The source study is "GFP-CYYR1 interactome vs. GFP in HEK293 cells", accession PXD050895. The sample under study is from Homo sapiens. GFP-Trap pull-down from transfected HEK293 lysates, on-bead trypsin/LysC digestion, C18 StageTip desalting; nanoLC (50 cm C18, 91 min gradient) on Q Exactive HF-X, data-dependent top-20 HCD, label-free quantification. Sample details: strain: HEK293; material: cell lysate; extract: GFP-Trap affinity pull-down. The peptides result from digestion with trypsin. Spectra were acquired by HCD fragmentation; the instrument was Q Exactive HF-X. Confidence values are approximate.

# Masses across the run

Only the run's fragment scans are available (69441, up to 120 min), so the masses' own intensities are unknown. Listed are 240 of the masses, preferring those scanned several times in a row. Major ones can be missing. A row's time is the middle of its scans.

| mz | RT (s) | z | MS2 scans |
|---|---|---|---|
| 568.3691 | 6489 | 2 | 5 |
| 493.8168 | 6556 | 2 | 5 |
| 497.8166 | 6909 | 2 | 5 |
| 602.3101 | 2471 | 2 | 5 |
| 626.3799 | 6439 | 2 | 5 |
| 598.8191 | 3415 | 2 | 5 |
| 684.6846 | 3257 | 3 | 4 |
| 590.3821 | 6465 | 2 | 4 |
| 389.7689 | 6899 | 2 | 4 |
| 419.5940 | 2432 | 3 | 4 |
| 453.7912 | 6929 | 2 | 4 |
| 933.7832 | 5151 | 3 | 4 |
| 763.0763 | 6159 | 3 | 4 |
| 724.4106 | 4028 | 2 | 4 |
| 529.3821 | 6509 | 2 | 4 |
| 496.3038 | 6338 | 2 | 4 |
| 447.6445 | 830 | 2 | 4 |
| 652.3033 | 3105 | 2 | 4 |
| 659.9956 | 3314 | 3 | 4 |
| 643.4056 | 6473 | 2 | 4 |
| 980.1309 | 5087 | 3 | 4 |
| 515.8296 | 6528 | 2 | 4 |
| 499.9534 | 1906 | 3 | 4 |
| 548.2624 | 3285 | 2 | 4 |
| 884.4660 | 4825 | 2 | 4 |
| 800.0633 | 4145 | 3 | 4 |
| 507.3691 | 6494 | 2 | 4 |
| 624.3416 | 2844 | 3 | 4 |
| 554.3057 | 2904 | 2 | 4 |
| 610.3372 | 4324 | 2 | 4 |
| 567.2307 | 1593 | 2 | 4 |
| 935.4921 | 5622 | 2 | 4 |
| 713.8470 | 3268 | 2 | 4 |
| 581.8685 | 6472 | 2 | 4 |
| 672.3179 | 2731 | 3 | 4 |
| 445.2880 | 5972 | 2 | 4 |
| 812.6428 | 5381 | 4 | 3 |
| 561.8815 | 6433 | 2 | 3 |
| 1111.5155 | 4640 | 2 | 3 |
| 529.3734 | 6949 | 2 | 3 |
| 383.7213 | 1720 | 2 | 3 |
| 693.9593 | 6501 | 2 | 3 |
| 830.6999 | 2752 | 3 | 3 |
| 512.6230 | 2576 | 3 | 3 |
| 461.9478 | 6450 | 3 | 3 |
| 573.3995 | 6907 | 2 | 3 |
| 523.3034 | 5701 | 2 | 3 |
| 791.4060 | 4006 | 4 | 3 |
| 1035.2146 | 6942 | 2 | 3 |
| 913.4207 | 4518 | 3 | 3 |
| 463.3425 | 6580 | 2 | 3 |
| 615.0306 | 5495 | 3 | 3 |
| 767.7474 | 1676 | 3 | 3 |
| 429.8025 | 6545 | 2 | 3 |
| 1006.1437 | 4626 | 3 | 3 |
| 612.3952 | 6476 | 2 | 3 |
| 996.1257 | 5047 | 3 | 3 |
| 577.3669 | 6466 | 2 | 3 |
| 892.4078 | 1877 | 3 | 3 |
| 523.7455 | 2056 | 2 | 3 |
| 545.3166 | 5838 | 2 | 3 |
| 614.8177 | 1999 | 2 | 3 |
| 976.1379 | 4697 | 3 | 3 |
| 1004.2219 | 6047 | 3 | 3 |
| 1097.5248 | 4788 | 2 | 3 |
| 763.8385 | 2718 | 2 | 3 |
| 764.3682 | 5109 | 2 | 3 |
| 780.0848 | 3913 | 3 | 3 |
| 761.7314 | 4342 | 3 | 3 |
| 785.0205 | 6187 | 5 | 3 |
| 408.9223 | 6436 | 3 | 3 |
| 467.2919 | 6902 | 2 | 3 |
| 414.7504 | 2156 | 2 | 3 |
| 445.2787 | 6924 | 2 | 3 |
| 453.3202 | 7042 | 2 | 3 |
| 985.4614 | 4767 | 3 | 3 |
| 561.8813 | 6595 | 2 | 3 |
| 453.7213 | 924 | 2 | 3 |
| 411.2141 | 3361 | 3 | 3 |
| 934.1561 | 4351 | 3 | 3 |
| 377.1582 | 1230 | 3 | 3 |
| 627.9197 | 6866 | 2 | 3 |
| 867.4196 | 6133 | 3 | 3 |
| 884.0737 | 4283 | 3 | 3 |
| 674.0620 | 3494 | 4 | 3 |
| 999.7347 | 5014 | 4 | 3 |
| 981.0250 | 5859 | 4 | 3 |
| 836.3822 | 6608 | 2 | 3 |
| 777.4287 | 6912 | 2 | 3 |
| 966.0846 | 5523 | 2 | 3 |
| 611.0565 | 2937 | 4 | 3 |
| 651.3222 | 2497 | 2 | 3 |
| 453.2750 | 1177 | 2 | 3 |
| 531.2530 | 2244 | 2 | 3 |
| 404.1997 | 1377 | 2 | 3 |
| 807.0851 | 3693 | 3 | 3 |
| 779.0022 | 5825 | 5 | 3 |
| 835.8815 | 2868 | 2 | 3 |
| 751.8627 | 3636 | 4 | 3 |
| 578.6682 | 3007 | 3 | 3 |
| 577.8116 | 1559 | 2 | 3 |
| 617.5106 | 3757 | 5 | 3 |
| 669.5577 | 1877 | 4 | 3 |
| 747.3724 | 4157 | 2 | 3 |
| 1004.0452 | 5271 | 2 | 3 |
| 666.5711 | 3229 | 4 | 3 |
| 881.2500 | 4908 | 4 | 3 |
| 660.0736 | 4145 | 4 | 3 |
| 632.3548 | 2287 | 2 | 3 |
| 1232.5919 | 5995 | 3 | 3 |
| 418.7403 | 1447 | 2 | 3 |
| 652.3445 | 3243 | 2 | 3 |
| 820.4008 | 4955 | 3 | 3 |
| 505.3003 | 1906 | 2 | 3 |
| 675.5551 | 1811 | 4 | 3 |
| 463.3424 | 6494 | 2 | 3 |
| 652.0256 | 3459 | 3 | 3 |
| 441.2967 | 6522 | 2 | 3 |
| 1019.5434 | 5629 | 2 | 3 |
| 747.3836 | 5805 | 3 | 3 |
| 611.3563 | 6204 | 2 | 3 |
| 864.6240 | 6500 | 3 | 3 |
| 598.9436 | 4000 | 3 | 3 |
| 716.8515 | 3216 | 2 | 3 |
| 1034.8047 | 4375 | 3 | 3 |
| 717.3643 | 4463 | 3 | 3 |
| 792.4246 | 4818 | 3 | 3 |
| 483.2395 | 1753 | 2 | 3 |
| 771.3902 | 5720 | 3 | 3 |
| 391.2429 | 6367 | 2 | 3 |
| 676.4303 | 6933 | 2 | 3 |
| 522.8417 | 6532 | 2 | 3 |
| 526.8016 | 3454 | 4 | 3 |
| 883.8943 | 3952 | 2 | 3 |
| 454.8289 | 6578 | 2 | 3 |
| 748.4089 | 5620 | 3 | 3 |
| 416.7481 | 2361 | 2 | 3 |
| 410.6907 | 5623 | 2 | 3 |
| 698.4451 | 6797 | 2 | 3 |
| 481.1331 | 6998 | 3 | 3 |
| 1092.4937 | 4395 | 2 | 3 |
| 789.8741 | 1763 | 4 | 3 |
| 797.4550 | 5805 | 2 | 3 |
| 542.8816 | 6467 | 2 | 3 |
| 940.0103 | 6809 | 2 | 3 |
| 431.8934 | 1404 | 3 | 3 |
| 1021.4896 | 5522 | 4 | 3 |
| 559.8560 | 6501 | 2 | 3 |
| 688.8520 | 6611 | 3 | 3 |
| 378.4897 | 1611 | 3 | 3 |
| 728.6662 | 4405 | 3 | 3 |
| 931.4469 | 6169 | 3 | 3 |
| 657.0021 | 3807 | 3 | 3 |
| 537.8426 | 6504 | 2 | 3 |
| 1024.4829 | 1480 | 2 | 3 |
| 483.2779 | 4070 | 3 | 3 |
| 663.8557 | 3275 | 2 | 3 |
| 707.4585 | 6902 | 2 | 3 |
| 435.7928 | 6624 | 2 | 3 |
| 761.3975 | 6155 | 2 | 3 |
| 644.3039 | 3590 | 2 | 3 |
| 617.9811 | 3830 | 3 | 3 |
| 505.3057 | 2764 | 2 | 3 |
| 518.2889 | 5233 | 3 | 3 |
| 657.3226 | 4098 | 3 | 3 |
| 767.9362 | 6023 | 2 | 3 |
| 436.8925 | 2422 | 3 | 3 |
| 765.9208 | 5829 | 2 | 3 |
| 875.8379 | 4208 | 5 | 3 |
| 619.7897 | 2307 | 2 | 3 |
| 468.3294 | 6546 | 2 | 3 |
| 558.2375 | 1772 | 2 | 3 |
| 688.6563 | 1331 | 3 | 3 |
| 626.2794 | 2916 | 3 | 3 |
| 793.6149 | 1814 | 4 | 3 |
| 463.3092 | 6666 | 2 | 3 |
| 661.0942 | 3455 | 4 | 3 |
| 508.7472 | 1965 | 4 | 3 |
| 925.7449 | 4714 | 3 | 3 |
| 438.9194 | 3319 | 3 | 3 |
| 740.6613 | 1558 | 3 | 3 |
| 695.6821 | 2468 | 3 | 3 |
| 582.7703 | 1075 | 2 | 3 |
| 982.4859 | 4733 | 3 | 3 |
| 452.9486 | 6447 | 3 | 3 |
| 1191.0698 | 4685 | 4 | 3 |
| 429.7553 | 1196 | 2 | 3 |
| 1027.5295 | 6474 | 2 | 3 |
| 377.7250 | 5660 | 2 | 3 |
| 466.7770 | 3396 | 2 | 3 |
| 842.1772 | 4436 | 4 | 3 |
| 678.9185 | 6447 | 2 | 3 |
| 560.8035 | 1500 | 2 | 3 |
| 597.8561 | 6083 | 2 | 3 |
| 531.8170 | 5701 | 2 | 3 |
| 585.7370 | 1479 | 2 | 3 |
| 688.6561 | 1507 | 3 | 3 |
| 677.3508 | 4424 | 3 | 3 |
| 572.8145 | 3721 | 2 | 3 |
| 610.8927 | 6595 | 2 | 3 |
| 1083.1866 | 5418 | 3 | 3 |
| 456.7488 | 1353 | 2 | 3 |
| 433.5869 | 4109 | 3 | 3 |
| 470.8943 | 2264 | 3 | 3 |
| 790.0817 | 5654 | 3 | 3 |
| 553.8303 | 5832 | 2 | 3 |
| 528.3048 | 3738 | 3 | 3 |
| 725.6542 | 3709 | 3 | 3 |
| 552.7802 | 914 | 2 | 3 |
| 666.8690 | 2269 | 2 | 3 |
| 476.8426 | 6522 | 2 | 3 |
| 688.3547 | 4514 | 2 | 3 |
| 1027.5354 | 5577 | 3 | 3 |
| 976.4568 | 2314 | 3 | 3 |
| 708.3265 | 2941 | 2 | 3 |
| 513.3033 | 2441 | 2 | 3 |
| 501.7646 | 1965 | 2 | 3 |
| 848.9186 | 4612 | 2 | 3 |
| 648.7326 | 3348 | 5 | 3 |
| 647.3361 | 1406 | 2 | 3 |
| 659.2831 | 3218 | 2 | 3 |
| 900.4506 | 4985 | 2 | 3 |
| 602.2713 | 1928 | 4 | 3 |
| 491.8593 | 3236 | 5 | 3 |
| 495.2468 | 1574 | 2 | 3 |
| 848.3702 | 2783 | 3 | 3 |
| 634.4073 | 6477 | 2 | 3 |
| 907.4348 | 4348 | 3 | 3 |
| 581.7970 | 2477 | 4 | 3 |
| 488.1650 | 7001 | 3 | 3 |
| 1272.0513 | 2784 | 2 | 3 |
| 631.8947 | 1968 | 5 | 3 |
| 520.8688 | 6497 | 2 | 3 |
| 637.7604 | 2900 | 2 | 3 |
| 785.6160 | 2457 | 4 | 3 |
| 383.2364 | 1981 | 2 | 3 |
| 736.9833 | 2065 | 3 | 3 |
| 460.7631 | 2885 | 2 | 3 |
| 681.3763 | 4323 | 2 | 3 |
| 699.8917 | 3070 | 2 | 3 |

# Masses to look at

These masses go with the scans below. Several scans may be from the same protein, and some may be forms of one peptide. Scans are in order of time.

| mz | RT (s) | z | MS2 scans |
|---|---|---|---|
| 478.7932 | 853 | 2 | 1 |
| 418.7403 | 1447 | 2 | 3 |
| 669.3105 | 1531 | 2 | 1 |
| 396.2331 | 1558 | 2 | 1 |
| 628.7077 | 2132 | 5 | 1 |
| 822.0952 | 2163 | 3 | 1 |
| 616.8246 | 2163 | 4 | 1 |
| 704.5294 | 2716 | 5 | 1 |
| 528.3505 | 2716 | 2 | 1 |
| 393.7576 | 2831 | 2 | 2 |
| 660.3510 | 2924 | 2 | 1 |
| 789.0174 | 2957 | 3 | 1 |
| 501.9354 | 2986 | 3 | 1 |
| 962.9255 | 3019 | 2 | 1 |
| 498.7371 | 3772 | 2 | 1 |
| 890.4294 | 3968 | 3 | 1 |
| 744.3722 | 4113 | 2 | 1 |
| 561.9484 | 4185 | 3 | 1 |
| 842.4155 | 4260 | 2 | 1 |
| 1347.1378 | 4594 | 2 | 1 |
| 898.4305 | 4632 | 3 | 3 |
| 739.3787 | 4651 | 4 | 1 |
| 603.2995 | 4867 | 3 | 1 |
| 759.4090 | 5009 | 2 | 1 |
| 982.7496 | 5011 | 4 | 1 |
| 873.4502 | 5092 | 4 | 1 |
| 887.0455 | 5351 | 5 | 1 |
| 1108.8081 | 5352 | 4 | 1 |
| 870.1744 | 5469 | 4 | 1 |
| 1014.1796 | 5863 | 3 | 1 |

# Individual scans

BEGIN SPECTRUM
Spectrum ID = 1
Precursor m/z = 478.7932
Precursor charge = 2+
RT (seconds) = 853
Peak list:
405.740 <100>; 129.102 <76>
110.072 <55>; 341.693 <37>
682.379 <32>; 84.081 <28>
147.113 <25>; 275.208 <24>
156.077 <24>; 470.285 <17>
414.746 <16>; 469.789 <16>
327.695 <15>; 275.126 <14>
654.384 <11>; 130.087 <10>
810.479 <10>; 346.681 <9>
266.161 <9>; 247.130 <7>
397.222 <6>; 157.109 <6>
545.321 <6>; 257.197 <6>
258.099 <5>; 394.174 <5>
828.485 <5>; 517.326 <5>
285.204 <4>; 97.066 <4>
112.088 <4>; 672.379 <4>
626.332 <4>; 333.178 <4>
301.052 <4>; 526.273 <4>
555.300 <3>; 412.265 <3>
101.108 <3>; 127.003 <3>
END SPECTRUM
Top hit: RKPYHKK
Probability correct: 90%
Protein: Small ribosomal subunit protein eS8 (RPS8, P62241)
Peak identities: immonium K-NH3 = 84.081; immonium K = 101.108; immonium H = 110.072; immonium R-NH3 = 112.088; y1-H2O = 129.102; y1-NH3 = 130.087; y1 = 147.113; y2-H2O = 257.197; internal HK = 266.161; y2 = 275.208; b2 = 285.204; b5-NH3²⁺ = 333.178; b5²⁺ = 341.693; b6²⁺ = 405.740; y3 = 412.265; precursor-H2O²⁺ = 469.789; precursor-NH3²⁺ = 470.285; a4 = 517.326; b4 = 545.321; a5 = 654.384; y5 = 672.379; b5 = 682.379; b6 = 810.479

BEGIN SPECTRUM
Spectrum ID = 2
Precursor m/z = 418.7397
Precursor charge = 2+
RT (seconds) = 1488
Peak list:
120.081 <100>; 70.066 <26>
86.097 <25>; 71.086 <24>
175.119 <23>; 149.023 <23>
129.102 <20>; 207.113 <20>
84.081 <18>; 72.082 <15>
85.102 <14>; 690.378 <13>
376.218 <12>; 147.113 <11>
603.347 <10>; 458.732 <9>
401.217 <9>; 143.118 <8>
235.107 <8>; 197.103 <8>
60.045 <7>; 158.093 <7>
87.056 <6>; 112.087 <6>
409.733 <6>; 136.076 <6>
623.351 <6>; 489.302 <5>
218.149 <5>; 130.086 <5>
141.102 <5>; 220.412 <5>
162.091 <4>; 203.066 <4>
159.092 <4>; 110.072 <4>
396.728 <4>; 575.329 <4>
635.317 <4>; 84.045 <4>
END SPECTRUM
Top hit: GRFTISR
Probability correct: 50%
Next best: GRFTLSR (50%)
Mass alone cannot separate the I and L versions.
Protein: Immunoglobulin heavy variable 3-11 (IGHV3-11, P01762) (or a close relative)
Peak identities under the best match: immonium S = 60.045; immonium L/I = 86.097; immonium R-NH3 = 112.087; immonium F = 120.081; y1-NH3 = 158.093; y1 = 175.119; b2-NH3 = 197.103; precursor-H2O²⁺ = 409.733; b5 = 575.329; y5 = 623.351

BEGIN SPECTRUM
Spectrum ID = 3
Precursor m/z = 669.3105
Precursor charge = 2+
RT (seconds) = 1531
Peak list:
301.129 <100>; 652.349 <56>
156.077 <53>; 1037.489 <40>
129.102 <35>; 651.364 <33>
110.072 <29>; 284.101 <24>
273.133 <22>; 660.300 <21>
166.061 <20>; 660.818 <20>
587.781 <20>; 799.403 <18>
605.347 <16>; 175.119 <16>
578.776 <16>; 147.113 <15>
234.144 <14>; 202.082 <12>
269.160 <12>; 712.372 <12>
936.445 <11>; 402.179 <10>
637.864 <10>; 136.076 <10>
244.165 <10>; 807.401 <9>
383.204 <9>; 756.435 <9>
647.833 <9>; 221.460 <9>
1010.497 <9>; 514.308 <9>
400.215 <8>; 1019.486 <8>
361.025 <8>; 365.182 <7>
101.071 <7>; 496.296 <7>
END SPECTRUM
Top hit: YHTESLQNMSK
Probability correct: 99%
Protein: Protein HEXIM1 (HEXIM1, O94992)
Peak identities: immonium Q = 101.071; immonium H = 110.072; y1-H2O = 129.102; immonium Y = 136.076; y1 = 147.113; y2 = 234.144; a2 = 273.133; b2 = 301.129; y3 = 365.182; b3 = 402.179; y10-H2O²⁺ = 578.776; y10²⁺ = 587.781; precursor-H2O²⁺ = 660.300; y7 = 807.401; y8 = 936.445; y9-H2O = 1019.486; y9 = 1037.489

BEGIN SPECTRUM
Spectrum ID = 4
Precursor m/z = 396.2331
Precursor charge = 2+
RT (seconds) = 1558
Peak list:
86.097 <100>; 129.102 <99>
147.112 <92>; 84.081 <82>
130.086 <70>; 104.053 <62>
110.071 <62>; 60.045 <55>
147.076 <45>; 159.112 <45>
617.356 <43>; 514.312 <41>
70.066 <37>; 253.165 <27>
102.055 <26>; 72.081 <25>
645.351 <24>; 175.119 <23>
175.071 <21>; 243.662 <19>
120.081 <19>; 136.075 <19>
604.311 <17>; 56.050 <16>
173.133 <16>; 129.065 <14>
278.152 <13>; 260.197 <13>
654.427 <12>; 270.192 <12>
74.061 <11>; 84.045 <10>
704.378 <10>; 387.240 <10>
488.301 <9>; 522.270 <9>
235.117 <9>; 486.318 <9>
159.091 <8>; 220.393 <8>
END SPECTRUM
Top hit: not identified

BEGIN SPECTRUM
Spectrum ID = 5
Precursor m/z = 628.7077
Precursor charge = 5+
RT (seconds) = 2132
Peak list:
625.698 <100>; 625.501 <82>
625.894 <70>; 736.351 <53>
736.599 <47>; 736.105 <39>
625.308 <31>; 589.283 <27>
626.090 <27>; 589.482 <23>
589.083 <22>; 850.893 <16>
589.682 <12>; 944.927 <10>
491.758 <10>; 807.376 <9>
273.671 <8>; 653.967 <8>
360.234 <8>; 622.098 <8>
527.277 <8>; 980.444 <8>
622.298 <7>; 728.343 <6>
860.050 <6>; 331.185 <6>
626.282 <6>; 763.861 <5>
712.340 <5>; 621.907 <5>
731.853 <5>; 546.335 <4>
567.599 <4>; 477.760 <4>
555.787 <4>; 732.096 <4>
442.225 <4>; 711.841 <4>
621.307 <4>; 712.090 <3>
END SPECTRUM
Top hit: QAPGKGLEWVSYISSSSSYTNYADSVKGR via the M+2 peak
Probability correct: 40%
Next best: QAPGKGLEWVSYISSSSSYTN[+0.9840]YADSVKGR via the M+1 peak (15%); none of these (45%)
The 1 Da shift has two readings: isotope or deamidation.
Protein: Immunoglobulin heavy variable 3-11 (IGHV3-11, P01762), if the peptide is right
Peak identities under the best match: y5²⁺ = 273.671; y6²⁺ = 331.185; y3 = 360.234; y5 = 546.335

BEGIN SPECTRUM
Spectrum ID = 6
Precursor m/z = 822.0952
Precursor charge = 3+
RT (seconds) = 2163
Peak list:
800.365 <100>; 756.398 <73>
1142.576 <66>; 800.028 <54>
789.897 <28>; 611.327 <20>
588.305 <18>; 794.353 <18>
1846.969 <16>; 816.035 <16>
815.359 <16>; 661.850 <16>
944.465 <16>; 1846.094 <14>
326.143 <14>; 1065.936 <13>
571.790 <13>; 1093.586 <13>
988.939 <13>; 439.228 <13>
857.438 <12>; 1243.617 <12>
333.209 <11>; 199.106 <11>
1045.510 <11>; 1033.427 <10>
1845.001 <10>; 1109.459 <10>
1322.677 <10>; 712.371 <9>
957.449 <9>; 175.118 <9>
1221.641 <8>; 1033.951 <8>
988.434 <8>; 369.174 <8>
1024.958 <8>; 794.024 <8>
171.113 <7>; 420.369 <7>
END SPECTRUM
Top hit: STHLKTPASGLQTPTSTPAPGSATR
Probability correct: 90%
Protein: Splicing factor ESS-2 homolog (ESS2, Q96DF8)
Peak identities: internal GL = 171.113; y1 = 175.118; internal TP = 199.106; b3 = 326.143; b4 = 439.228; y12²⁺ = 571.790; y6 = 588.305; b12²⁺ = 611.327; b13²⁺ = 661.850; y8 = 756.398; y9 = 857.438; y10 = 944.465; y11 = 1045.510; b11 = 1093.586; y12 = 1142.576; b12 = 1221.641; y13 = 1243.617; b13 = 1322.677

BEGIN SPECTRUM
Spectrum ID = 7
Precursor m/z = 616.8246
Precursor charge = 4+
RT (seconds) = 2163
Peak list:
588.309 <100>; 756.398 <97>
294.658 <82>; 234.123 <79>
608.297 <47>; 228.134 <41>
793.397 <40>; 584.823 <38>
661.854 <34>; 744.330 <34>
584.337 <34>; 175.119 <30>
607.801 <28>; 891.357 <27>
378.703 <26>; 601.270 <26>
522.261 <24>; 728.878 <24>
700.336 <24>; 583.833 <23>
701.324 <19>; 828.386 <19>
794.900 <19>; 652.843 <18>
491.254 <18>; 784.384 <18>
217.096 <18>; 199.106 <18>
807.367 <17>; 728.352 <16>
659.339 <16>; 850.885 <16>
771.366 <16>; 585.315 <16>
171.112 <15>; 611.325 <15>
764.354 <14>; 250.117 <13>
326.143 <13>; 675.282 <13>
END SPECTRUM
Same neutral mass as scan 6, in a different charge state and at about the same time. Shared peaks include that scan's b3, b12²⁺, b13²⁺, y1, y6 and y8.
Top hit: STHLKTPASGLQTPTSTPAPGSATR
Probability correct: 90%
Protein: Splicing factor ESS-2 homolog (ESS2, Q96DF8)
Peak identities: y1 = 175.119; y6²⁺ = 294.658; b3 = 326.143; y8²⁺ = 378.703; y5 = 491.254; y6 = 588.309; b12²⁺ = 611.325; b13-H2O²⁺ = 652.843; y7 = 659.339; b13²⁺ = 661.854; y8 = 756.398

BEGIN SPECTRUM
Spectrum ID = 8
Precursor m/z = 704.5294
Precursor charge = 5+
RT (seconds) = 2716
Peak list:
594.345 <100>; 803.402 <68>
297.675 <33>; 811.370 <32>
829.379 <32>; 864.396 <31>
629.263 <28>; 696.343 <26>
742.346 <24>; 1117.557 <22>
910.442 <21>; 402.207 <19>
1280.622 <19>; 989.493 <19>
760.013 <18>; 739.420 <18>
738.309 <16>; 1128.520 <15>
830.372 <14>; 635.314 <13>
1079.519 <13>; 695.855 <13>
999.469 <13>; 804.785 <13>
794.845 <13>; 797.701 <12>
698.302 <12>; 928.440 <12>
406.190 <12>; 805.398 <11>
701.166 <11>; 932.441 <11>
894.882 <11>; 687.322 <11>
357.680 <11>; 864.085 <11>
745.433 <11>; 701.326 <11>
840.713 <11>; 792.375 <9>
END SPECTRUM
Top hit: AYHEQLSVAEITNAC[+31.9898]FEPANQMVKCDPRHGK
Probability correct: 15%
Next best: AYHEQLSVAEITNACFEPANQM[+31.9898]VKCDPRHGK (10%); AYHEQLSVAEITNACFEPANQMVKC[+31.9898]DPRHGK (10%); none of these (65%)
The peaks do not settle the modification site.
Protein: Tubulin alpha-1B chain (TUBA1B, P68363) (or a close relative), if the peptide is right
Peak identities under the best match: y5²⁺ = 297.675; b7-H2O²⁺ = 406.190; y5 = 594.345; b5 = 629.263; b6 = 742.346; y20³⁺ = 760.013; y21³⁺ = 797.701; b7-H2O = 811.370; b7 = 829.379; y22³⁺ = 840.713; y23³⁺ = 864.396; b8-H2O = 910.442; b8 = 928.440; b9 = 999.469; b10 = 1128.520; y11-H2O = 1280.622

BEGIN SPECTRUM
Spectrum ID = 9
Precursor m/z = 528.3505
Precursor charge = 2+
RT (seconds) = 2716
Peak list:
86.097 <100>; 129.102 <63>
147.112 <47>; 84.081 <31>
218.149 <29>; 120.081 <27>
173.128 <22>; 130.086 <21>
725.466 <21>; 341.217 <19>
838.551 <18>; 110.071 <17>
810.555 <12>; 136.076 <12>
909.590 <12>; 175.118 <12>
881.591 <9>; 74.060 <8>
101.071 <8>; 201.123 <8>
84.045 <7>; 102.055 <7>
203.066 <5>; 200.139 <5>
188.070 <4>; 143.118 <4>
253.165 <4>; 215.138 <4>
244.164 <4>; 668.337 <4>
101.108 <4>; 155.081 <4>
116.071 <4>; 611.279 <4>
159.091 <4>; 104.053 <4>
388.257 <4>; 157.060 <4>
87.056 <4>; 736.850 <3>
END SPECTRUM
Top hit: LRALTLGLAK
Probability correct: 90%
Protein: Protein PAXX (PAXX, Q9BUH6)
Peak identities: immonium T = 74.060; immonium K-NH3 = 84.081; immonium L/I = 86.097; immonium K = 101.108; y1-H2O = 129.102; y1-NH3 = 130.086; y1 = 147.112; y2-H2O = 200.139; y2-NH3 = 201.123; internal LT = 215.138; y2 = 218.149; b2-NH3 = 253.165; y4 = 388.257; b7 = 725.466; a8 = 810.555; b8 = 838.551; a9 = 881.591; b9 = 909.590

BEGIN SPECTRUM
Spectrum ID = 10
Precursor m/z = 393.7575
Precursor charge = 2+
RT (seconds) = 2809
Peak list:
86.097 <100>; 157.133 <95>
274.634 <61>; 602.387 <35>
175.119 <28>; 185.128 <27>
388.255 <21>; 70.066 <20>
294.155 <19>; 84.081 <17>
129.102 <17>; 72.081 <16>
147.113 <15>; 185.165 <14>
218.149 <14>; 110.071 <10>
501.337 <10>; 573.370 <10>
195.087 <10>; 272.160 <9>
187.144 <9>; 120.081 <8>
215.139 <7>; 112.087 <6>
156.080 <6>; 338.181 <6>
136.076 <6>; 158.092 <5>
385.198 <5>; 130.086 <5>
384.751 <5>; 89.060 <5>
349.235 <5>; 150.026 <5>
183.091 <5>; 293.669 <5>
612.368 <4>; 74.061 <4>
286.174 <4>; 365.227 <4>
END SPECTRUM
Against scan 9, this peptide measures about 269.19 Da lighter. Recurring here: scan 9's y1, y2 and y4.
Top hit: ALTLGLAK
Probability correct: 99%
Protein: Protein PAXX (PAXX, Q9BUH6)
Peak identities: immonium T = 74.061; immonium K-NH3 = 84.081; immonium L/I = 86.097; y1-H2O = 129.102; y1-NH3 = 130.086; y1 = 147.113; a2 = 157.133; b2 = 185.128; internal LT-CO = 187.144; internal LT = 215.139; y2 = 218.149; internal TLG = 272.160; b3 = 286.174; y7-H2O²⁺ = 349.235; precursor-H2O²⁺ = 384.751; y4 = 388.255; y5 = 501.337; y6 = 602.387

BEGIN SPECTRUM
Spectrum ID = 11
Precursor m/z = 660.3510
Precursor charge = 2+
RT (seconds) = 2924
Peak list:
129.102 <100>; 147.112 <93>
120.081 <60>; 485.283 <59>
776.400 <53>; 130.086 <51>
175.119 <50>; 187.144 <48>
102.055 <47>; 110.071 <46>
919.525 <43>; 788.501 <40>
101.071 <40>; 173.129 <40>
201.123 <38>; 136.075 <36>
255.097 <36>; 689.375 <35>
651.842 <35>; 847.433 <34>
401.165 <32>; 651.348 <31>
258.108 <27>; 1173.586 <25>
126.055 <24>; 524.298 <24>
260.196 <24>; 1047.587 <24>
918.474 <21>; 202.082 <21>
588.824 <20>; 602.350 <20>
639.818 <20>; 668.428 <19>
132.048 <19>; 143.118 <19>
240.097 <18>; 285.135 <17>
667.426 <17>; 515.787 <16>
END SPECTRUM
Top hit: [+42.0106]-TEQMTLRGTLK
Probability correct: 99%
Protein: Small ribosomal subunit protein RACK1 (RACK1, P63244)
Peak identities: immonium Q = 101.071; immonium E = 102.055; y1-H2O = 129.102; y1-NH3 = 130.086; y1 = 147.112; b2-H2O = 255.097; y2 = 260.196; b3 = 401.165; y9-NH3²⁺ = 515.787; y9²⁺ = 524.298; y10²⁺ = 588.824; precursor-H2O²⁺ = 651.348; precursor-NH3²⁺ = 651.842; y7 = 788.501; y8 = 919.525; y9 = 1047.587; b10 = 1173.586

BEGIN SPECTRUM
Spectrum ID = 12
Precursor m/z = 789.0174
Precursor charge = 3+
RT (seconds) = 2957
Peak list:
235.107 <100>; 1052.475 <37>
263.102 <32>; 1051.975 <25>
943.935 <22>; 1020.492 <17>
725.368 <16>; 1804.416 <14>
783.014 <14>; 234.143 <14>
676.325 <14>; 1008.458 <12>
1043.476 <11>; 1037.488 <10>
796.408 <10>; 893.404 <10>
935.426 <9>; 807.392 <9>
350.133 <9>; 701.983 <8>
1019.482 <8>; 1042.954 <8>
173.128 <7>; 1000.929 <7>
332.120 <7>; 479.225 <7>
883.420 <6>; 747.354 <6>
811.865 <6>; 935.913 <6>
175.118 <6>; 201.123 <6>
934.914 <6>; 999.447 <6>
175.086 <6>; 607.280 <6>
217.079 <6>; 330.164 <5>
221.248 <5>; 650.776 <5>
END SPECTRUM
Compared with scan 3, this peptide measures about 1027.42 Da heavier. Shared peaks include that scan's y2, y7 and y9.
Top hit: DFSETYERYHTESLQNMSK
Probability correct: 99%
Protein: Protein HEXIM1 (HEXIM1, O94992)
Peak identities: internal SL-CO = 173.128; internal SL = 201.123; internal SE = 217.079; y2 = 234.143; a2 = 235.107; b2 = 263.102; internal ESL = 330.164; b3-H2O = 332.120; b3 = 350.133; y4 = 479.225; y5 = 607.280; y12²⁺ = 747.354; precursor-H2O³⁺ = 783.014; y7 = 807.392; y13²⁺ = 811.865; y14²⁺ = 893.404; b15-H2O²⁺ = 934.914; y15-NH3²⁺ = 935.426; y15²⁺ = 943.935; y16-H2O²⁺ = 999.447; b16²⁺ = 1000.929; y16²⁺ = 1008.458; y9-H2O = 1019.482; y9 = 1037.488; y17-H2O²⁺ = 1042.954; y17-NH3²⁺ = 1043.476; y17²⁺ = 1051.975; y17²⁺ M+1 = 1052.475

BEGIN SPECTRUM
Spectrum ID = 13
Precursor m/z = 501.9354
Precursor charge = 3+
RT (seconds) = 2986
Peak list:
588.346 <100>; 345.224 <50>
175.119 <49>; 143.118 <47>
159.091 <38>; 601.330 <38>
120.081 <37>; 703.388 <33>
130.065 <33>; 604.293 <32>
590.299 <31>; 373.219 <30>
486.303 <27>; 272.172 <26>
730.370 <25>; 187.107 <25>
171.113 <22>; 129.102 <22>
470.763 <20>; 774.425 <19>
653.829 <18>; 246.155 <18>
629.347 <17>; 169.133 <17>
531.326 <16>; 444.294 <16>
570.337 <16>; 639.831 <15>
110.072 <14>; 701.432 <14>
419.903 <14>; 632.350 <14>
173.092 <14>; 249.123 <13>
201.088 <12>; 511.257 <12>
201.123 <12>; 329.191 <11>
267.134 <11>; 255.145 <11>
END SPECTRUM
Top hit: ARFGLSAAEDITPR
Probability correct: 99%
Protein: Protein PAXX (PAXX, Q9BUH6)
Peak identities: immonium F = 120.081; y1 = 175.119; y2-NH3 = 255.145; y2 = 272.172; y3 = 373.219; y4 = 486.303; y5 = 601.330; b6 = 632.350; b7 = 703.388; y6 = 730.370; b8 = 774.425

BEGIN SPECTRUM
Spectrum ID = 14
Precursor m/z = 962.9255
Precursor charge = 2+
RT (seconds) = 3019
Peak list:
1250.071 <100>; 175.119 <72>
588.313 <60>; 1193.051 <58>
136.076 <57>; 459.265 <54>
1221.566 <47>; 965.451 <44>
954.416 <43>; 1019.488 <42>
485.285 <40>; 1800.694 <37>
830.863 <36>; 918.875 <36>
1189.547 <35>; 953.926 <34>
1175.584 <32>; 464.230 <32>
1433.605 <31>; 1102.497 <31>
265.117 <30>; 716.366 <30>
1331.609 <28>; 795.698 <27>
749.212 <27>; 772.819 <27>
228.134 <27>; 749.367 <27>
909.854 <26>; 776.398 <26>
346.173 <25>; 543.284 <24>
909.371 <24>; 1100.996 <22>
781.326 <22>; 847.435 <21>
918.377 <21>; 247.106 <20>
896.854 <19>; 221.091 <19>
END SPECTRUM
Top hit: YTVQDESHSEWVSCVR
Probability correct: 99%
Protein: Small ribosomal subunit protein RACK1 (RACK1, P63244)
Peak identities: immonium Y = 136.076; y1 = 175.119; b2-H2O = 247.106; b2 = 265.117; b3-H2O = 346.173; y4 = 464.230; y6 = 749.367; y13-NH3²⁺ = 772.819; y13²⁺ = 781.326; y14²⁺ = 830.863; precursor-H2O²⁺ = 953.926; precursor-NH3²⁺ = 954.416; y8 = 965.451; y9 = 1102.497; y10 = 1189.547; y12 = 1433.605

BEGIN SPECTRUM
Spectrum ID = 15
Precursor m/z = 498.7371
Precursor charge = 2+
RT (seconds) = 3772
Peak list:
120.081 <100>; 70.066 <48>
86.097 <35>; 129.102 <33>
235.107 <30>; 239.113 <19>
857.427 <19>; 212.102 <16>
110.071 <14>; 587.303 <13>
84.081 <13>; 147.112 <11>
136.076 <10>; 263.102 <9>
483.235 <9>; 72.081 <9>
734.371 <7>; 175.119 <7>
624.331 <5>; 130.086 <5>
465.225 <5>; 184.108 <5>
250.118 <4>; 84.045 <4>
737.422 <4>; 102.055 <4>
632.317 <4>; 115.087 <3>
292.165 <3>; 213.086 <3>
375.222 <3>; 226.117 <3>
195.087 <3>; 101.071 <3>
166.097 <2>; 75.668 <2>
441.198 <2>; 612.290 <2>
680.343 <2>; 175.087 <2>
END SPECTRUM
Top hit: DFFPDVEK
Probability correct: 99%
Protein: Splicing factor ESS-2 homolog (ESS2, Q96DF8)
Peak identities: immonium P = 70.066; immonium V = 72.081; immonium E-H2O = 84.045; immonium K-NH3 = 84.081; immonium E = 102.055; immonium F = 120.081; y1-H2O = 129.102; y1-NH3 = 130.086; y1 = 147.112; internal PD = 213.086; a2 = 235.107; b2 = 263.102; y3 = 375.222; internal PDVE = 441.198; y5 = 587.303; y6 = 734.371

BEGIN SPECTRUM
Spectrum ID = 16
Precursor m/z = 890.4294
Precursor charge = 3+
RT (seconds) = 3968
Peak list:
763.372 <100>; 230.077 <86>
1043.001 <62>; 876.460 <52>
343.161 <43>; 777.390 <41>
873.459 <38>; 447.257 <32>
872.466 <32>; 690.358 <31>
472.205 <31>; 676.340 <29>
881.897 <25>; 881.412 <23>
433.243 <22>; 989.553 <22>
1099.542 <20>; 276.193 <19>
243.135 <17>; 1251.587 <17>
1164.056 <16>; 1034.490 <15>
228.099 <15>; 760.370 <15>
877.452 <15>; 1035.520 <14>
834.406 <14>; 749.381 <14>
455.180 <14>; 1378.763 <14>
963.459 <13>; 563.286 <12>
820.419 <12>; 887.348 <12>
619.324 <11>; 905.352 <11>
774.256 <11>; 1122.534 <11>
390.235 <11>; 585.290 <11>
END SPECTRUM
Top hit: DNLELPSAEHQAIESSQASVETWK
Probability correct: 90%
Protein: Splicing factor ESS-2 homolog (ESS2, Q96DF8)
Peak identities: b2 = 230.077; b3 = 343.161; b4-NH3 = 455.180; b4 = 472.205; y4 = 563.286; b5 = 585.290; y6 = 749.381; y7 = 820.419; y19-NH3²⁺ = 1034.490; y9 = 1035.520; y19²⁺ = 1043.001; y20²⁺ = 1099.542; y10 = 1122.534; y21²⁺ = 1164.056; y11 = 1251.587

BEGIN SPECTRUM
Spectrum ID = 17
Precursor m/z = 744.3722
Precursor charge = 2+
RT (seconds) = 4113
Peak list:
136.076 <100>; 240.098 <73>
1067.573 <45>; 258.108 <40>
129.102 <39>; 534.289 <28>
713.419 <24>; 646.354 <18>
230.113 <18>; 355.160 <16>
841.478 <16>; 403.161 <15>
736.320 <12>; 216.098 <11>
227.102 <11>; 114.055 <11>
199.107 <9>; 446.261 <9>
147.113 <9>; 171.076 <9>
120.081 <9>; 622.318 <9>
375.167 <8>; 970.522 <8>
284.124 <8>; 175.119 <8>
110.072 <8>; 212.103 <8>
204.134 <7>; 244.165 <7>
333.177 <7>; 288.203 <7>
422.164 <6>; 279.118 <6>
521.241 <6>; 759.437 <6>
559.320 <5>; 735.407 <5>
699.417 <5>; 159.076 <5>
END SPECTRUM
Top hit: [+42.0106]-AGSYPEGAPAVLADK
Probability correct: 99%
Protein: tRNA N(3)-cytidine methyltransferase METTL2A (METTL2A, Q96IZ6)
Peak identities: b1 = 114.055; y1-H2O = 129.102; immonium Y = 136.076; y1 = 147.113; b2 = 171.076; internal PE-CO = 199.107; internal PE = 227.102; a3 = 230.113; b3-H2O = 240.098; b3 = 258.108; internal PEG = 284.124; y3 = 333.177; internal PEGA = 355.160; b4-H2O = 403.161; y4 = 446.261; y11²⁺ = 534.289; y7 = 713.419; y9 = 841.478; y10 = 970.522; y11 = 1067.573

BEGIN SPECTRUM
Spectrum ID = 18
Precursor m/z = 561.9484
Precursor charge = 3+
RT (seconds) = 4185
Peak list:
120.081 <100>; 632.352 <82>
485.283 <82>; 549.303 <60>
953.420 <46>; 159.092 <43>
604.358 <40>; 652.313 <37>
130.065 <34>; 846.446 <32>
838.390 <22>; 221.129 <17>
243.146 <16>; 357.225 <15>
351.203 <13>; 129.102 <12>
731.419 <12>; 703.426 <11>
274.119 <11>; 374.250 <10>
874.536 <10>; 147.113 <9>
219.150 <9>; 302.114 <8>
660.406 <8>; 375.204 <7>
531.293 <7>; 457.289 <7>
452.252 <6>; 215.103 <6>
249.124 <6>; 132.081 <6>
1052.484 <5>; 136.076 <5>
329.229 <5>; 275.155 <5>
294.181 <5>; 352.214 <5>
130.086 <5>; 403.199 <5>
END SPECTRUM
Top hit: RSIQFVDWCPTGFK
Probability correct: 99%
Protein: Tubulin alpha-1B chain (TUBA1B, P68363) (or a close relative)
Peak identities: immonium F = 120.081; y1-H2O = 129.102; y1-NH3 = 130.086; y1 = 147.113; immonium W = 159.092; internal VD = 215.103; b4²⁺ = 243.146; internal DW-CO = 274.119; y5²⁺ = 275.155; y2 = 294.181; internal DW = 302.114; a3 = 329.229; y3 = 351.203; b3 = 357.225; internal QFV = 375.204; internal PTGF = 403.199; y4 = 452.252; a4 = 457.289; b4 = 485.283; y5-H2O = 531.293; y5 = 549.303; a5 = 604.358; b5 = 632.352; y6 = 652.313; a6 = 703.426; b6 = 731.419; y7 = 838.390; b7 = 846.446; y8 = 953.420; y9 = 1052.484

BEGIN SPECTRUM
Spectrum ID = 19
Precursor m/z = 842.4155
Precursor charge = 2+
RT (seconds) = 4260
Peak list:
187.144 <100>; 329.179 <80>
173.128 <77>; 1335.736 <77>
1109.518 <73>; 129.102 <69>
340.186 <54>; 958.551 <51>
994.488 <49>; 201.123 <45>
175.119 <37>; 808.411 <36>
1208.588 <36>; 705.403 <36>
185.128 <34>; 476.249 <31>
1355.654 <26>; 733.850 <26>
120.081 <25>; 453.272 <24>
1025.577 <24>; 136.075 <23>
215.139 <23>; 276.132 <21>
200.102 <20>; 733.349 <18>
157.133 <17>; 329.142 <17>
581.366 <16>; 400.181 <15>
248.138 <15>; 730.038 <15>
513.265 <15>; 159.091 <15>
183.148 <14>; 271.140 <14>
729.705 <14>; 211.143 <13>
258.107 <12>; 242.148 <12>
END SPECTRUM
Top hit: SIQFVDWCPTGFKVG
Probability correct: 99%
Protein: Tubulin alpha-1B chain (TUBA1B, P68363) (or a close relative)
Peak identities: immonium F = 120.081; immonium W = 159.091; a2 = 173.128; b2 = 201.123; b3 = 329.179; b4 = 476.249; y7 = 705.403; y13-H2O²⁺ = 733.349; y13-NH3²⁺ = 733.850; y8 = 808.411; y9 = 994.488; y10 = 1109.518; y11 = 1208.588; y12 = 1355.654

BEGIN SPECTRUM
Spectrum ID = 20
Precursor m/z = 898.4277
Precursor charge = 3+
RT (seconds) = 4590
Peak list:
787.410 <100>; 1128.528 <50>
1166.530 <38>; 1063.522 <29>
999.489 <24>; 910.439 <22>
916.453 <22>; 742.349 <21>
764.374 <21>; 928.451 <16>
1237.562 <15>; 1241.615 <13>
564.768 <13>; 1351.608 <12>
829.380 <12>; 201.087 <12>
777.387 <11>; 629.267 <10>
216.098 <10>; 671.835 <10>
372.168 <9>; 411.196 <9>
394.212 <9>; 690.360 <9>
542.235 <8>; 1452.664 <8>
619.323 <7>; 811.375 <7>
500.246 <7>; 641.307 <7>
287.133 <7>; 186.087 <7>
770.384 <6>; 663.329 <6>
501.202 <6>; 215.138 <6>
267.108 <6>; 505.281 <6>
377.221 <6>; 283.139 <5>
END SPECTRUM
Top hit: AYHEQLSVAEITNACFEPANQMVK
Probability correct: 99%
Protein: Tubulin alpha-1B chain (TUBA1B, P68363) (or a close relative)
Peak identities: internal NA = 186.087; internal AE = 201.087; internal IT = 215.138; internal TN = 216.098; internal HE = 267.108; internal PAN = 283.139; internal TNA = 287.133; b3 = 372.168; y3 = 377.221; y7²⁺ = 394.212; internal PANQ = 411.196; b9²⁺ = 500.246; y4 = 505.281; internal PANQM = 542.235; b10²⁺ = 564.768; y5 = 619.323; b5 = 629.267; internal PANQMV = 641.307; b12²⁺ = 671.835; y6 = 690.360; b6 = 742.349; b14²⁺ = 764.374; y7-NH3 = 770.384; y7 = 787.410; b7-H2O = 811.375; b7 = 829.380; b8-H2O = 910.439; y8 = 916.453; b8 = 928.451; b9 = 999.489; y9 = 1063.522; b10 = 1128.528; y10 = 1166.530; y11 = 1237.562; b11 = 1241.615; y12 = 1351.608; y13 = 1452.664

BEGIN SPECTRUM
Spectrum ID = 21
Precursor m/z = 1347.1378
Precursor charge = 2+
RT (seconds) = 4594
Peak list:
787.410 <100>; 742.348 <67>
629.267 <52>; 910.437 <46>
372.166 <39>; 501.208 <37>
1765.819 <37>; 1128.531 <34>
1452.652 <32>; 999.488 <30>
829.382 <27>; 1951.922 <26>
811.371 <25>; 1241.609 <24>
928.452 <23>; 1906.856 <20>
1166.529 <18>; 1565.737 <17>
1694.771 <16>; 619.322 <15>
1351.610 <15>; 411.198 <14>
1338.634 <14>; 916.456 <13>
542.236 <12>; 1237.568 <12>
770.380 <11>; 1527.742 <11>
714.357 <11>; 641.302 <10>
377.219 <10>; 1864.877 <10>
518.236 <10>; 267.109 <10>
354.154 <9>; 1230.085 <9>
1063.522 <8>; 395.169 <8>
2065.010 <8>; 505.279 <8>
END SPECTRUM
The same neutral mass as scan 20, at another charge and at about the same time. Recurring here: that scan's y5, y7, y8, y9, y10, y11, y12 and y13.
Top hit: AYHEQLSVAEITNACFEPANQMVK
Probability correct: 99%
Protein: Tubulin alpha-1B chain (TUBA1B, P68363) (or a close relative)
Peak identities: internal HE = 267.109; b3-H2O = 354.154; b3 = 372.166; y3 = 377.219; internal HEQ = 395.169; internal PANQ = 411.198; b4 = 501.208; y4 = 505.279; internal PANQM = 542.236; y5 = 619.322; b5 = 629.267; internal PANQMV = 641.302; a6 = 714.357; b6 = 742.348; y7-NH3 = 770.380; y7 = 787.410; b7-H2O = 811.371; b7 = 829.382; b8-H2O = 910.437; y8 = 916.456; b8 = 928.452; b9 = 999.488; y9 = 1063.522; b10 = 1128.531; y10 = 1166.529; y22²⁺ = 1230.085; y11 = 1237.568; b11 = 1241.609; y12 = 1351.610; y13 = 1452.652; b14 = 1527.742; y14 = 1565.737; y15 = 1694.771; y16 = 1765.819; y17 = 1864.877; b17 = 1906.856; y18 = 1951.922; y19 = 2065.010

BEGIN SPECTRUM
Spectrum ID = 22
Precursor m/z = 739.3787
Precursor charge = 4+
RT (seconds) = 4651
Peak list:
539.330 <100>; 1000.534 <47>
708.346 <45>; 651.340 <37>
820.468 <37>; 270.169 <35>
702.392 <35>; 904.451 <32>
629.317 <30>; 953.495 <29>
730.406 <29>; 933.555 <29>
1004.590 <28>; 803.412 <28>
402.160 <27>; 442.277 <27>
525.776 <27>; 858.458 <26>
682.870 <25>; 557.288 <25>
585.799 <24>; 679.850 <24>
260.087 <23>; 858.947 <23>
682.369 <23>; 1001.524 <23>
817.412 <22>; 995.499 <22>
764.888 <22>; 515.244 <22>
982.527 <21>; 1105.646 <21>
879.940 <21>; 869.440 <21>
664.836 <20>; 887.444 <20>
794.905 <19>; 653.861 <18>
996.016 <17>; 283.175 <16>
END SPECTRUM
Top hit: GLGSELKDSIPVTELSASGPFESHDLLR
Probability correct: 90%
Protein: Proteasome maturation protein (POMP, Q9Y244)
Peak identities: b6 = 557.288; y10²⁺ = 585.799; y11²⁺ = 629.317; y12²⁺ = 664.836; y13²⁺ = 708.346; y14²⁺ = 764.888; y7 = 869.440; y16²⁺ = 879.940; b9 = 887.444; b10-H2O = 982.527; b10 = 1000.534
Probably mixed in: SGDAAIVDM[+15.9949]VPGKPMCVESFSDYPPLGR (4+, m/z 739.35): b3 = 260.087; b5 = 402.160; y4 = 442.277; b6 = 515.244; y5 = 539.330; y6 = 702.392; y8 = 904.451

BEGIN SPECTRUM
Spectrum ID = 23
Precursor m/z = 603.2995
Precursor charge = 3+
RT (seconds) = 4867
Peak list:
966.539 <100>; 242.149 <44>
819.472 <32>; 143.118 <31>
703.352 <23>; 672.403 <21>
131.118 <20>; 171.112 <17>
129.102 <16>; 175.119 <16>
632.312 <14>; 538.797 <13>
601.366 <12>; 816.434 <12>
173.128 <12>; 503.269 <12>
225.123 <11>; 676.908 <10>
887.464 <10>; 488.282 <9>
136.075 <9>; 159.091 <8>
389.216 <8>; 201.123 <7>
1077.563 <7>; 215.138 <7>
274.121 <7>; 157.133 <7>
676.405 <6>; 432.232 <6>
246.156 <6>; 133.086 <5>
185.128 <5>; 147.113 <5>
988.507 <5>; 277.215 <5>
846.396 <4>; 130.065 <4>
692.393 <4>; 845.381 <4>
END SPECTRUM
Top hit: AVCMLSNTTAIAEAWAR
Probability correct: 99%
Protein: Tubulin alpha-1B chain (TUBA1B, P68363) (or a close relative)
Peak identities: a2 = 143.118; immonium W = 159.091; b2 = 171.112; y1 = 175.119; y2 = 246.156; b3 = 274.121; y3 = 432.232; y4 = 503.269; y5 = 632.312; y6 = 703.352; y7 = 816.434; y8 = 887.464; y9 = 988.507

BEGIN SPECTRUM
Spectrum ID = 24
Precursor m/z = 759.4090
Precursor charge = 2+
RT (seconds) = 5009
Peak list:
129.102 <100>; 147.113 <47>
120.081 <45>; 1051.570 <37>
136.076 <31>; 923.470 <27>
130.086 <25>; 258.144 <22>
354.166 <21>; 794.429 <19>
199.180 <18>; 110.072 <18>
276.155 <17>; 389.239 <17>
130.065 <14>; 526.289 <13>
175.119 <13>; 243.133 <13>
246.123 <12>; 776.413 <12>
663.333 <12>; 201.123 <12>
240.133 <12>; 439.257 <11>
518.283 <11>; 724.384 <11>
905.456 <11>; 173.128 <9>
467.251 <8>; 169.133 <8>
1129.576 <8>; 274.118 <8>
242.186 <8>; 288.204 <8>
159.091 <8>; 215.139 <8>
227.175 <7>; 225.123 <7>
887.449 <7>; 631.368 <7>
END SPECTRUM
Top hit: [-17.0265]-QELIKEYLELEK
Probability correct: 98%
Protein: Protein HEXIM1 (HEXIM1, O94992)
Peak identities: y1-H2O = 129.102; y1-NH3 = 130.086; immonium Y = 136.076; y1 = 147.113; internal LI-CO = 199.180; internal EL-CO = 215.139; internal EL-H2O = 225.123; internal LI = 227.175; internal IK = 242.186; internal EL = 243.133; y2-H2O = 258.144; y2 = 276.155; b3 = 354.166; y3 = 389.239; a4 = 439.257; b4 = 467.251; y4 = 518.283; y8²⁺ = 526.289; y5 = 631.368; b6 = 724.384; y6-H2O = 776.413; y6 = 794.429; b7 = 887.449; y7-H2O = 905.456; y7 = 923.470; y8 = 1051.570; b9 = 1129.576

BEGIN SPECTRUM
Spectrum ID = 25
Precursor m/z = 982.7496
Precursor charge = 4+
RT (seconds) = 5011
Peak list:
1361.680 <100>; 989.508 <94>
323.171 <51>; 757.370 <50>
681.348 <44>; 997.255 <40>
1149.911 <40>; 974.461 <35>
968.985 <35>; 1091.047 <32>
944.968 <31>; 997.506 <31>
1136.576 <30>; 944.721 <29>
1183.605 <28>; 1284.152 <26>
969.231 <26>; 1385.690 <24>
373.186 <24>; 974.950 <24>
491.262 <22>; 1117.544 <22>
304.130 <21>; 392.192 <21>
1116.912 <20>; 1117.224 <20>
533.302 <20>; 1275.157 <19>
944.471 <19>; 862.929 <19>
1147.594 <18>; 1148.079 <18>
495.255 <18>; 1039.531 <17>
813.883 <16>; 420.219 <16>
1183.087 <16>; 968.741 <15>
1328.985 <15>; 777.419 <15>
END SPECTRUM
Top hit: [+42.0106]-TEQMTLRGTLKGHNGWVTQIATTPQFPDMILSASR
Probability correct: 90%
Protein: Small ribosomal subunit protein RACK1 (RACK1, P63244)
Peak identities: internal PQF = 373.186; y4 = 420.219; y9²⁺ = 495.255; y5 = 533.302; y12²⁺ = 681.348; y7 = 777.419; y9 = 989.508; b19²⁺ = 1091.047; y10 = 1136.576; b20²⁺ = 1147.594; b21²⁺ = 1183.087; b23-H2O²⁺ = 1275.157; b23²⁺ = 1284.152; y12 = 1361.680

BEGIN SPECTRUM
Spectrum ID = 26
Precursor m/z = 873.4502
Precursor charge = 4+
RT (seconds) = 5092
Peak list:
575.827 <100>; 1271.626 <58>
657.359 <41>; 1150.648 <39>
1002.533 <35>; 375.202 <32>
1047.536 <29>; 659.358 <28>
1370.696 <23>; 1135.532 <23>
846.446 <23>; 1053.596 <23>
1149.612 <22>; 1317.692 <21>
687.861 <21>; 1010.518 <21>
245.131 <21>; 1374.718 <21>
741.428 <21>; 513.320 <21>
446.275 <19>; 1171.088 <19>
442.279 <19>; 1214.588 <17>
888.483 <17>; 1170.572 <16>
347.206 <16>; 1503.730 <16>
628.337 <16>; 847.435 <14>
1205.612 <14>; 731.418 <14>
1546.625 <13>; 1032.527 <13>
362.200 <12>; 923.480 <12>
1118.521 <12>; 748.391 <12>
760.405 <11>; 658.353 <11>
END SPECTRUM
Top hit: RSIQFVDWCPTGFKVGIN[+0.9840]YQPPTVVPGGDLAK
Probability correct: 40%
Next best: RSIQFVDWCPTGFKVGINYQ[+0.9840]PPTVVPGGDLAK (40%); none of these (20%)
The peaks do not settle the modification site.
Protein: Tubulin alpha-1B chain (TUBA1B, P68363) (or a close relative), if the peptide is right
Peak identities under the best match: internal QFV = 375.202; y12²⁺ = 575.827; y7 = 657.359; b6 = 731.418; b7 = 846.446; b8 = 1032.527; y11 = 1053.596; b9-NH3 = 1118.521; b9 = 1135.532; y12 = 1150.648; b20²⁺ = 1171.088; b10-H2O = 1214.588

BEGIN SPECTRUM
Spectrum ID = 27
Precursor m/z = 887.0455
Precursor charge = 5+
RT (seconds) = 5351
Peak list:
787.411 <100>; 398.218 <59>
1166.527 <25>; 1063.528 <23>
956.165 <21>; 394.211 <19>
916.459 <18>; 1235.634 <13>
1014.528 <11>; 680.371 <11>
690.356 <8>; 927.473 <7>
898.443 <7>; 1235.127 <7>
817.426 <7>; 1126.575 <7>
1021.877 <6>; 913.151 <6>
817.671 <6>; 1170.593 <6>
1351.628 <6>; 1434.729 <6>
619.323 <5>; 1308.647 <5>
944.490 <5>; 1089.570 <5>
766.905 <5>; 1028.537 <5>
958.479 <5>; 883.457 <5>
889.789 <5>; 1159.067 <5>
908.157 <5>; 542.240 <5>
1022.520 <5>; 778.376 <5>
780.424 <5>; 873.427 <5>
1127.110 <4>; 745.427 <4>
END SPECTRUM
Relative to scan 20, this peptide measures about 1737.93 Da heavier. Shared peaks include scan 20's y5, y6, y7, y7²⁺, y8, y9, y10 and y12.
Top hit: IHFPLATYAPVISAEKAYHEQLSVAEITNACFEPANQMVK
Probability correct: 90%
Protein: Tubulin alpha-1B chain (TUBA1B, P68363) (or a close relative)
Peak identities: y7²⁺ = 394.211; b3 = 398.218; internal PANQM = 542.240; y5 = 619.323; y6 = 690.356; y7 = 787.411; precursor-H2O⁵⁺ = 883.457; y24³⁺ = 898.443; b25³⁺ = 913.151; y8 = 916.459; b26³⁺ = 956.165; b9 = 1014.528; y9 = 1063.528; y10 = 1166.527; y12 = 1351.628

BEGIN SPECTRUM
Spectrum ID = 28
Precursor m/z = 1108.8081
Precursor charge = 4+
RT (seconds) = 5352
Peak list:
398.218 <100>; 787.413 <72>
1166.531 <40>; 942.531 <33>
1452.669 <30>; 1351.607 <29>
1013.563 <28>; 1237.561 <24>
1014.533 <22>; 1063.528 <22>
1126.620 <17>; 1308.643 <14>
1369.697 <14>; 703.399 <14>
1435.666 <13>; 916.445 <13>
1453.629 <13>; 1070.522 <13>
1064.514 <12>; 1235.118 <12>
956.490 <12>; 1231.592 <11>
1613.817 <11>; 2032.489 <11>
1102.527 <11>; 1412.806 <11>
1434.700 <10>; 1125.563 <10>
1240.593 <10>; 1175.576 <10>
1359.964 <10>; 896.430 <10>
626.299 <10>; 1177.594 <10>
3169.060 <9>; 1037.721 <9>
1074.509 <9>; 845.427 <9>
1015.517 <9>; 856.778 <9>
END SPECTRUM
Top hit: IHFPLATYAPVISAEKAYHEQLSVAEITNACFEPANQMVK via the M+1 peak
Probability correct: 85%
Next best: none of these (15%)
Protein: Tubulin alpha-1B chain (TUBA1B, P68363) (or a close relative)
Peak identities: b3 = 398.218; y7 = 787.413; y8 = 916.445; b9 = 1014.533; y9 = 1063.528; y29³⁺ = 1074.509; y10 = 1166.531; b21-NH3²⁺ = 1175.576; y11 = 1237.561; y12 = 1351.607; y13 = 1452.669

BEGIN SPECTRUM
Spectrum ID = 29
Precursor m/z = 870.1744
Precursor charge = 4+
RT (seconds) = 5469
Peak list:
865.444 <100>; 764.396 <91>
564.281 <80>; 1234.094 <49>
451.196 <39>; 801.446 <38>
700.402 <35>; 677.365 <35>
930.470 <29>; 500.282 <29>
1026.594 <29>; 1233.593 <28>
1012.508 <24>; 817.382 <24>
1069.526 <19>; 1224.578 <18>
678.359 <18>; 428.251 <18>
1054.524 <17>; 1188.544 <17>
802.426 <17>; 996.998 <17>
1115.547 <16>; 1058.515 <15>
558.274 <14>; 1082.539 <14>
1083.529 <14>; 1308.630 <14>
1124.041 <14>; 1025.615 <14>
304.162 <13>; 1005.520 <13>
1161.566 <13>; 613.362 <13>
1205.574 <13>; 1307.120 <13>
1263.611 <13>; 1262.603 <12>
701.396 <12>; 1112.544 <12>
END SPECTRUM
Top hit: KLADQCTGLQGFLVFHSFGGGTGSGFTSLLM[+15.9949]ER
Probability correct: 99%
Protein: Tubulin alpha-1B chain (TUBA1B, P68363) (or a close relative)
Peak identities: y2 = 304.162; b4 = 428.251; y3 = 451.196; y4-CH4SO = 500.282; b11²⁺ = 558.274; y4 = 564.281; y5-CH4SO = 613.362; y5 = 677.365; y6 = 764.396; y7-CH4SO = 801.446; b15-H2O²⁺ = 802.426; b8 = 817.382; y7 = 865.444; b9 = 930.470; b18²⁺ = 996.998; y8 = 1012.508; b10 = 1058.515; y9 = 1069.526; b21²⁺ = 1082.539; b11 = 1115.547; b22-H2O²⁺ = 1124.041; b23²⁺ = 1161.566; b25-H2O²⁺ = 1224.578; b25²⁺ = 1233.593; b25²⁺ M+1 = 1234.094; b12 = 1262.603; b12 M+1 = 1263.611; b26²⁺ = 1307.120

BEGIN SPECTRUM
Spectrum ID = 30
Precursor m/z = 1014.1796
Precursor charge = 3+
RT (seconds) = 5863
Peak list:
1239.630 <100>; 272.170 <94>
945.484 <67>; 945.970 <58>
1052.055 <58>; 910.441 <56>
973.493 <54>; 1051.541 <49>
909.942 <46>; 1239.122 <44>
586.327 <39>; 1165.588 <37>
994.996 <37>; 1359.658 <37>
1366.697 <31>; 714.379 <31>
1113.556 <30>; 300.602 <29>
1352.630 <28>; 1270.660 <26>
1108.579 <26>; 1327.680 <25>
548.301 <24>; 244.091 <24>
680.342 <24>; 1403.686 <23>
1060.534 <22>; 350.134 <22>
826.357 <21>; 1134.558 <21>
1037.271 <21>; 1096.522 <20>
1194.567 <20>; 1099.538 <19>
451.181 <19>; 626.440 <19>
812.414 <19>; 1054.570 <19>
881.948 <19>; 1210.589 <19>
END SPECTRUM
Top hit: YADTLFDILVAGSMLAPGGTRIDDGDKTK
Probability correct: 90%
Protein: eIF5-mimic protein 1 (BZW2, Q9Y6E2)
Peak identities: b3 = 350.134; b4 = 451.181; y5 = 548.301; y13²⁺ = 680.342; b7 = 826.357; y18²⁺ = 909.942; y18²⁺ M+1 = 910.441; y19²⁺ = 945.484; y20²⁺ = 994.996; y21²⁺ = 1051.541; y23²⁺ = 1165.588; y24²⁺ = 1239.122; y24²⁺ M+1 = 1239.630; y13 = 1359.658; b13 = 1366.697; y27²⁺ = 1403.686

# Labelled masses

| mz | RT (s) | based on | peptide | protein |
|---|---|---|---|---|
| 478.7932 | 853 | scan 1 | RKPYHKK | RPS8 |
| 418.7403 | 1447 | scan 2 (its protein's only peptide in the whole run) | GRFTISR (I or L uncertain) | IGHV3-11 (or a close relative) (rests on one peptide) |
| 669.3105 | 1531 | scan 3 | YHTESLQNMSK | HEXIM1 |
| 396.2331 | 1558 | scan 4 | unassigned | - |
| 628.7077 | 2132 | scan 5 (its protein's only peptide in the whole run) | QAPGKGLEWVSYISSSSSYTNYADSVKGR via the M+2 peak (only a guess) | IGHV3-11, if the peptide is right (rests on one peptide) |
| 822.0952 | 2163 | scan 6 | STHLKTPASGLQTPTSTPAPGSATR | ESS2 |
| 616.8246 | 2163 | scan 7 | STHLKTPASGLQTPTSTPAPGSATR | ESS2 |
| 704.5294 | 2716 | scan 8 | AYHEQLSVAEITNAC[+31.9898]FEPANQMVKCDPRHGK (only a guess) | TUBA1B (or a close relative), if the peptide is right |
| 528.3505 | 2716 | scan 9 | LRALTLGLAK | PAXX |
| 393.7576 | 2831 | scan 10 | ALTLGLAK | PAXX |
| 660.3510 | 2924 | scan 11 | [+42.0106]-TEQMTLRGTLK | RACK1 |
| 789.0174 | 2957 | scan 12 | DFSETYERYHTESLQNMSK | HEXIM1 |
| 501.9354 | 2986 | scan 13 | ARFGLSAAEDITPR | PAXX |
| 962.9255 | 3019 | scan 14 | YTVQDESHSEWVSCVR | RACK1 |
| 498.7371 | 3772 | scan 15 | DFFPDVEK | ESS2 |
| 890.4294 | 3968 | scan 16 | DNLELPSAEHQAIESSQASVETWK | ESS2 |
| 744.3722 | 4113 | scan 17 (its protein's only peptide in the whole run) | [+42.0106]-AGSYPEGAPAVLADK | METTL2A (rests on one peptide) |
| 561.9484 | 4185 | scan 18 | RSIQFVDWCPTGFK | TUBA1B (or a close relative) |
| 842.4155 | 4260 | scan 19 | SIQFVDWCPTGFKVG | TUBA1B (or a close relative) |
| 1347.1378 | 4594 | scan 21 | AYHEQLSVAEITNACFEPANQMVK | TUBA1B (or a close relative) |
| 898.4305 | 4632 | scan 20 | AYHEQLSVAEITNACFEPANQMVK | TUBA1B (or a close relative) |
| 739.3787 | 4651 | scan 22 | GLGSELKDSIPVTELSASGPFESHDLLR | POMP |
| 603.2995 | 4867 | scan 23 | AVCMLSNTTAIAEAWAR | TUBA1B (or a close relative) |
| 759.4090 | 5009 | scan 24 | [-17.0265]-QELIKEYLELEK | HEXIM1 |
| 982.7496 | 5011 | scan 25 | [+42.0106]-TEQMTLRGTLKGHNGWVTQIATTPQFPDMILSASR | RACK1 |
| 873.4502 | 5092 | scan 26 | RSIQFVDWCPTGFKVGIN[+0.9840]YQPPTVVPGGDLAK (only a guess) | TUBA1B (or a close relative), if the peptide is right |
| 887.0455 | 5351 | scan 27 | IHFPLATYAPVISAEKAYHEQLSVAEITNACFEPANQMVK | TUBA1B (or a close relative) |
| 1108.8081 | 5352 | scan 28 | IHFPLATYAPVISAEKAYHEQLSVAEITNACFEPANQMVK via the M+1 peak | TUBA1B (or a close relative) |
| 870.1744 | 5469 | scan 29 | KLADQCTGLQGFLVFHSFGGGTGSGFTSLLM[+15.9949]ER | TUBA1B (or a close relative) |
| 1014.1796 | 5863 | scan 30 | YADTLFDILVAGSMLAPGGTRIDDGDKTK | BZW2 |

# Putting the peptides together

- Scans 3, 12 and 24: 3 peptides of Protein HEXIM1 (HEXIM1, O94992). These scans cover residues 266-296 of its 359 residues.
- Scans 6, 7, 15 and 16: 3 peptides of Splicing factor ESS-2 homolog (ESS2, Q96DF8). These scans cover residues 54-61, 194-217 and 425-449 of its 476 residues.
- Scans 9, 10 and 13: 3 peptides of Protein PAXX (PAXX, Q9BUH6). These scans cover residues 62-75 and 121-130 of its 204 residues.
- Scans 11, 14 and 25: 3 peptides of Small ribosomal subunit protein RACK1 (RACK1, P63244). These scans cover residues 2-36 and 140-155 of its 317 residues.
- Scans 18, 19, 20, 21, 23, 27, 28 and 29: 6 peptides of Tubulin alpha-1B chain (TUBA1B, P68363). These scans cover residues 124-156, 265-304, 339-354 and 374-390 of its 451 residues. Each could also come from a close relative. Scans 8 and 26 may belong here too.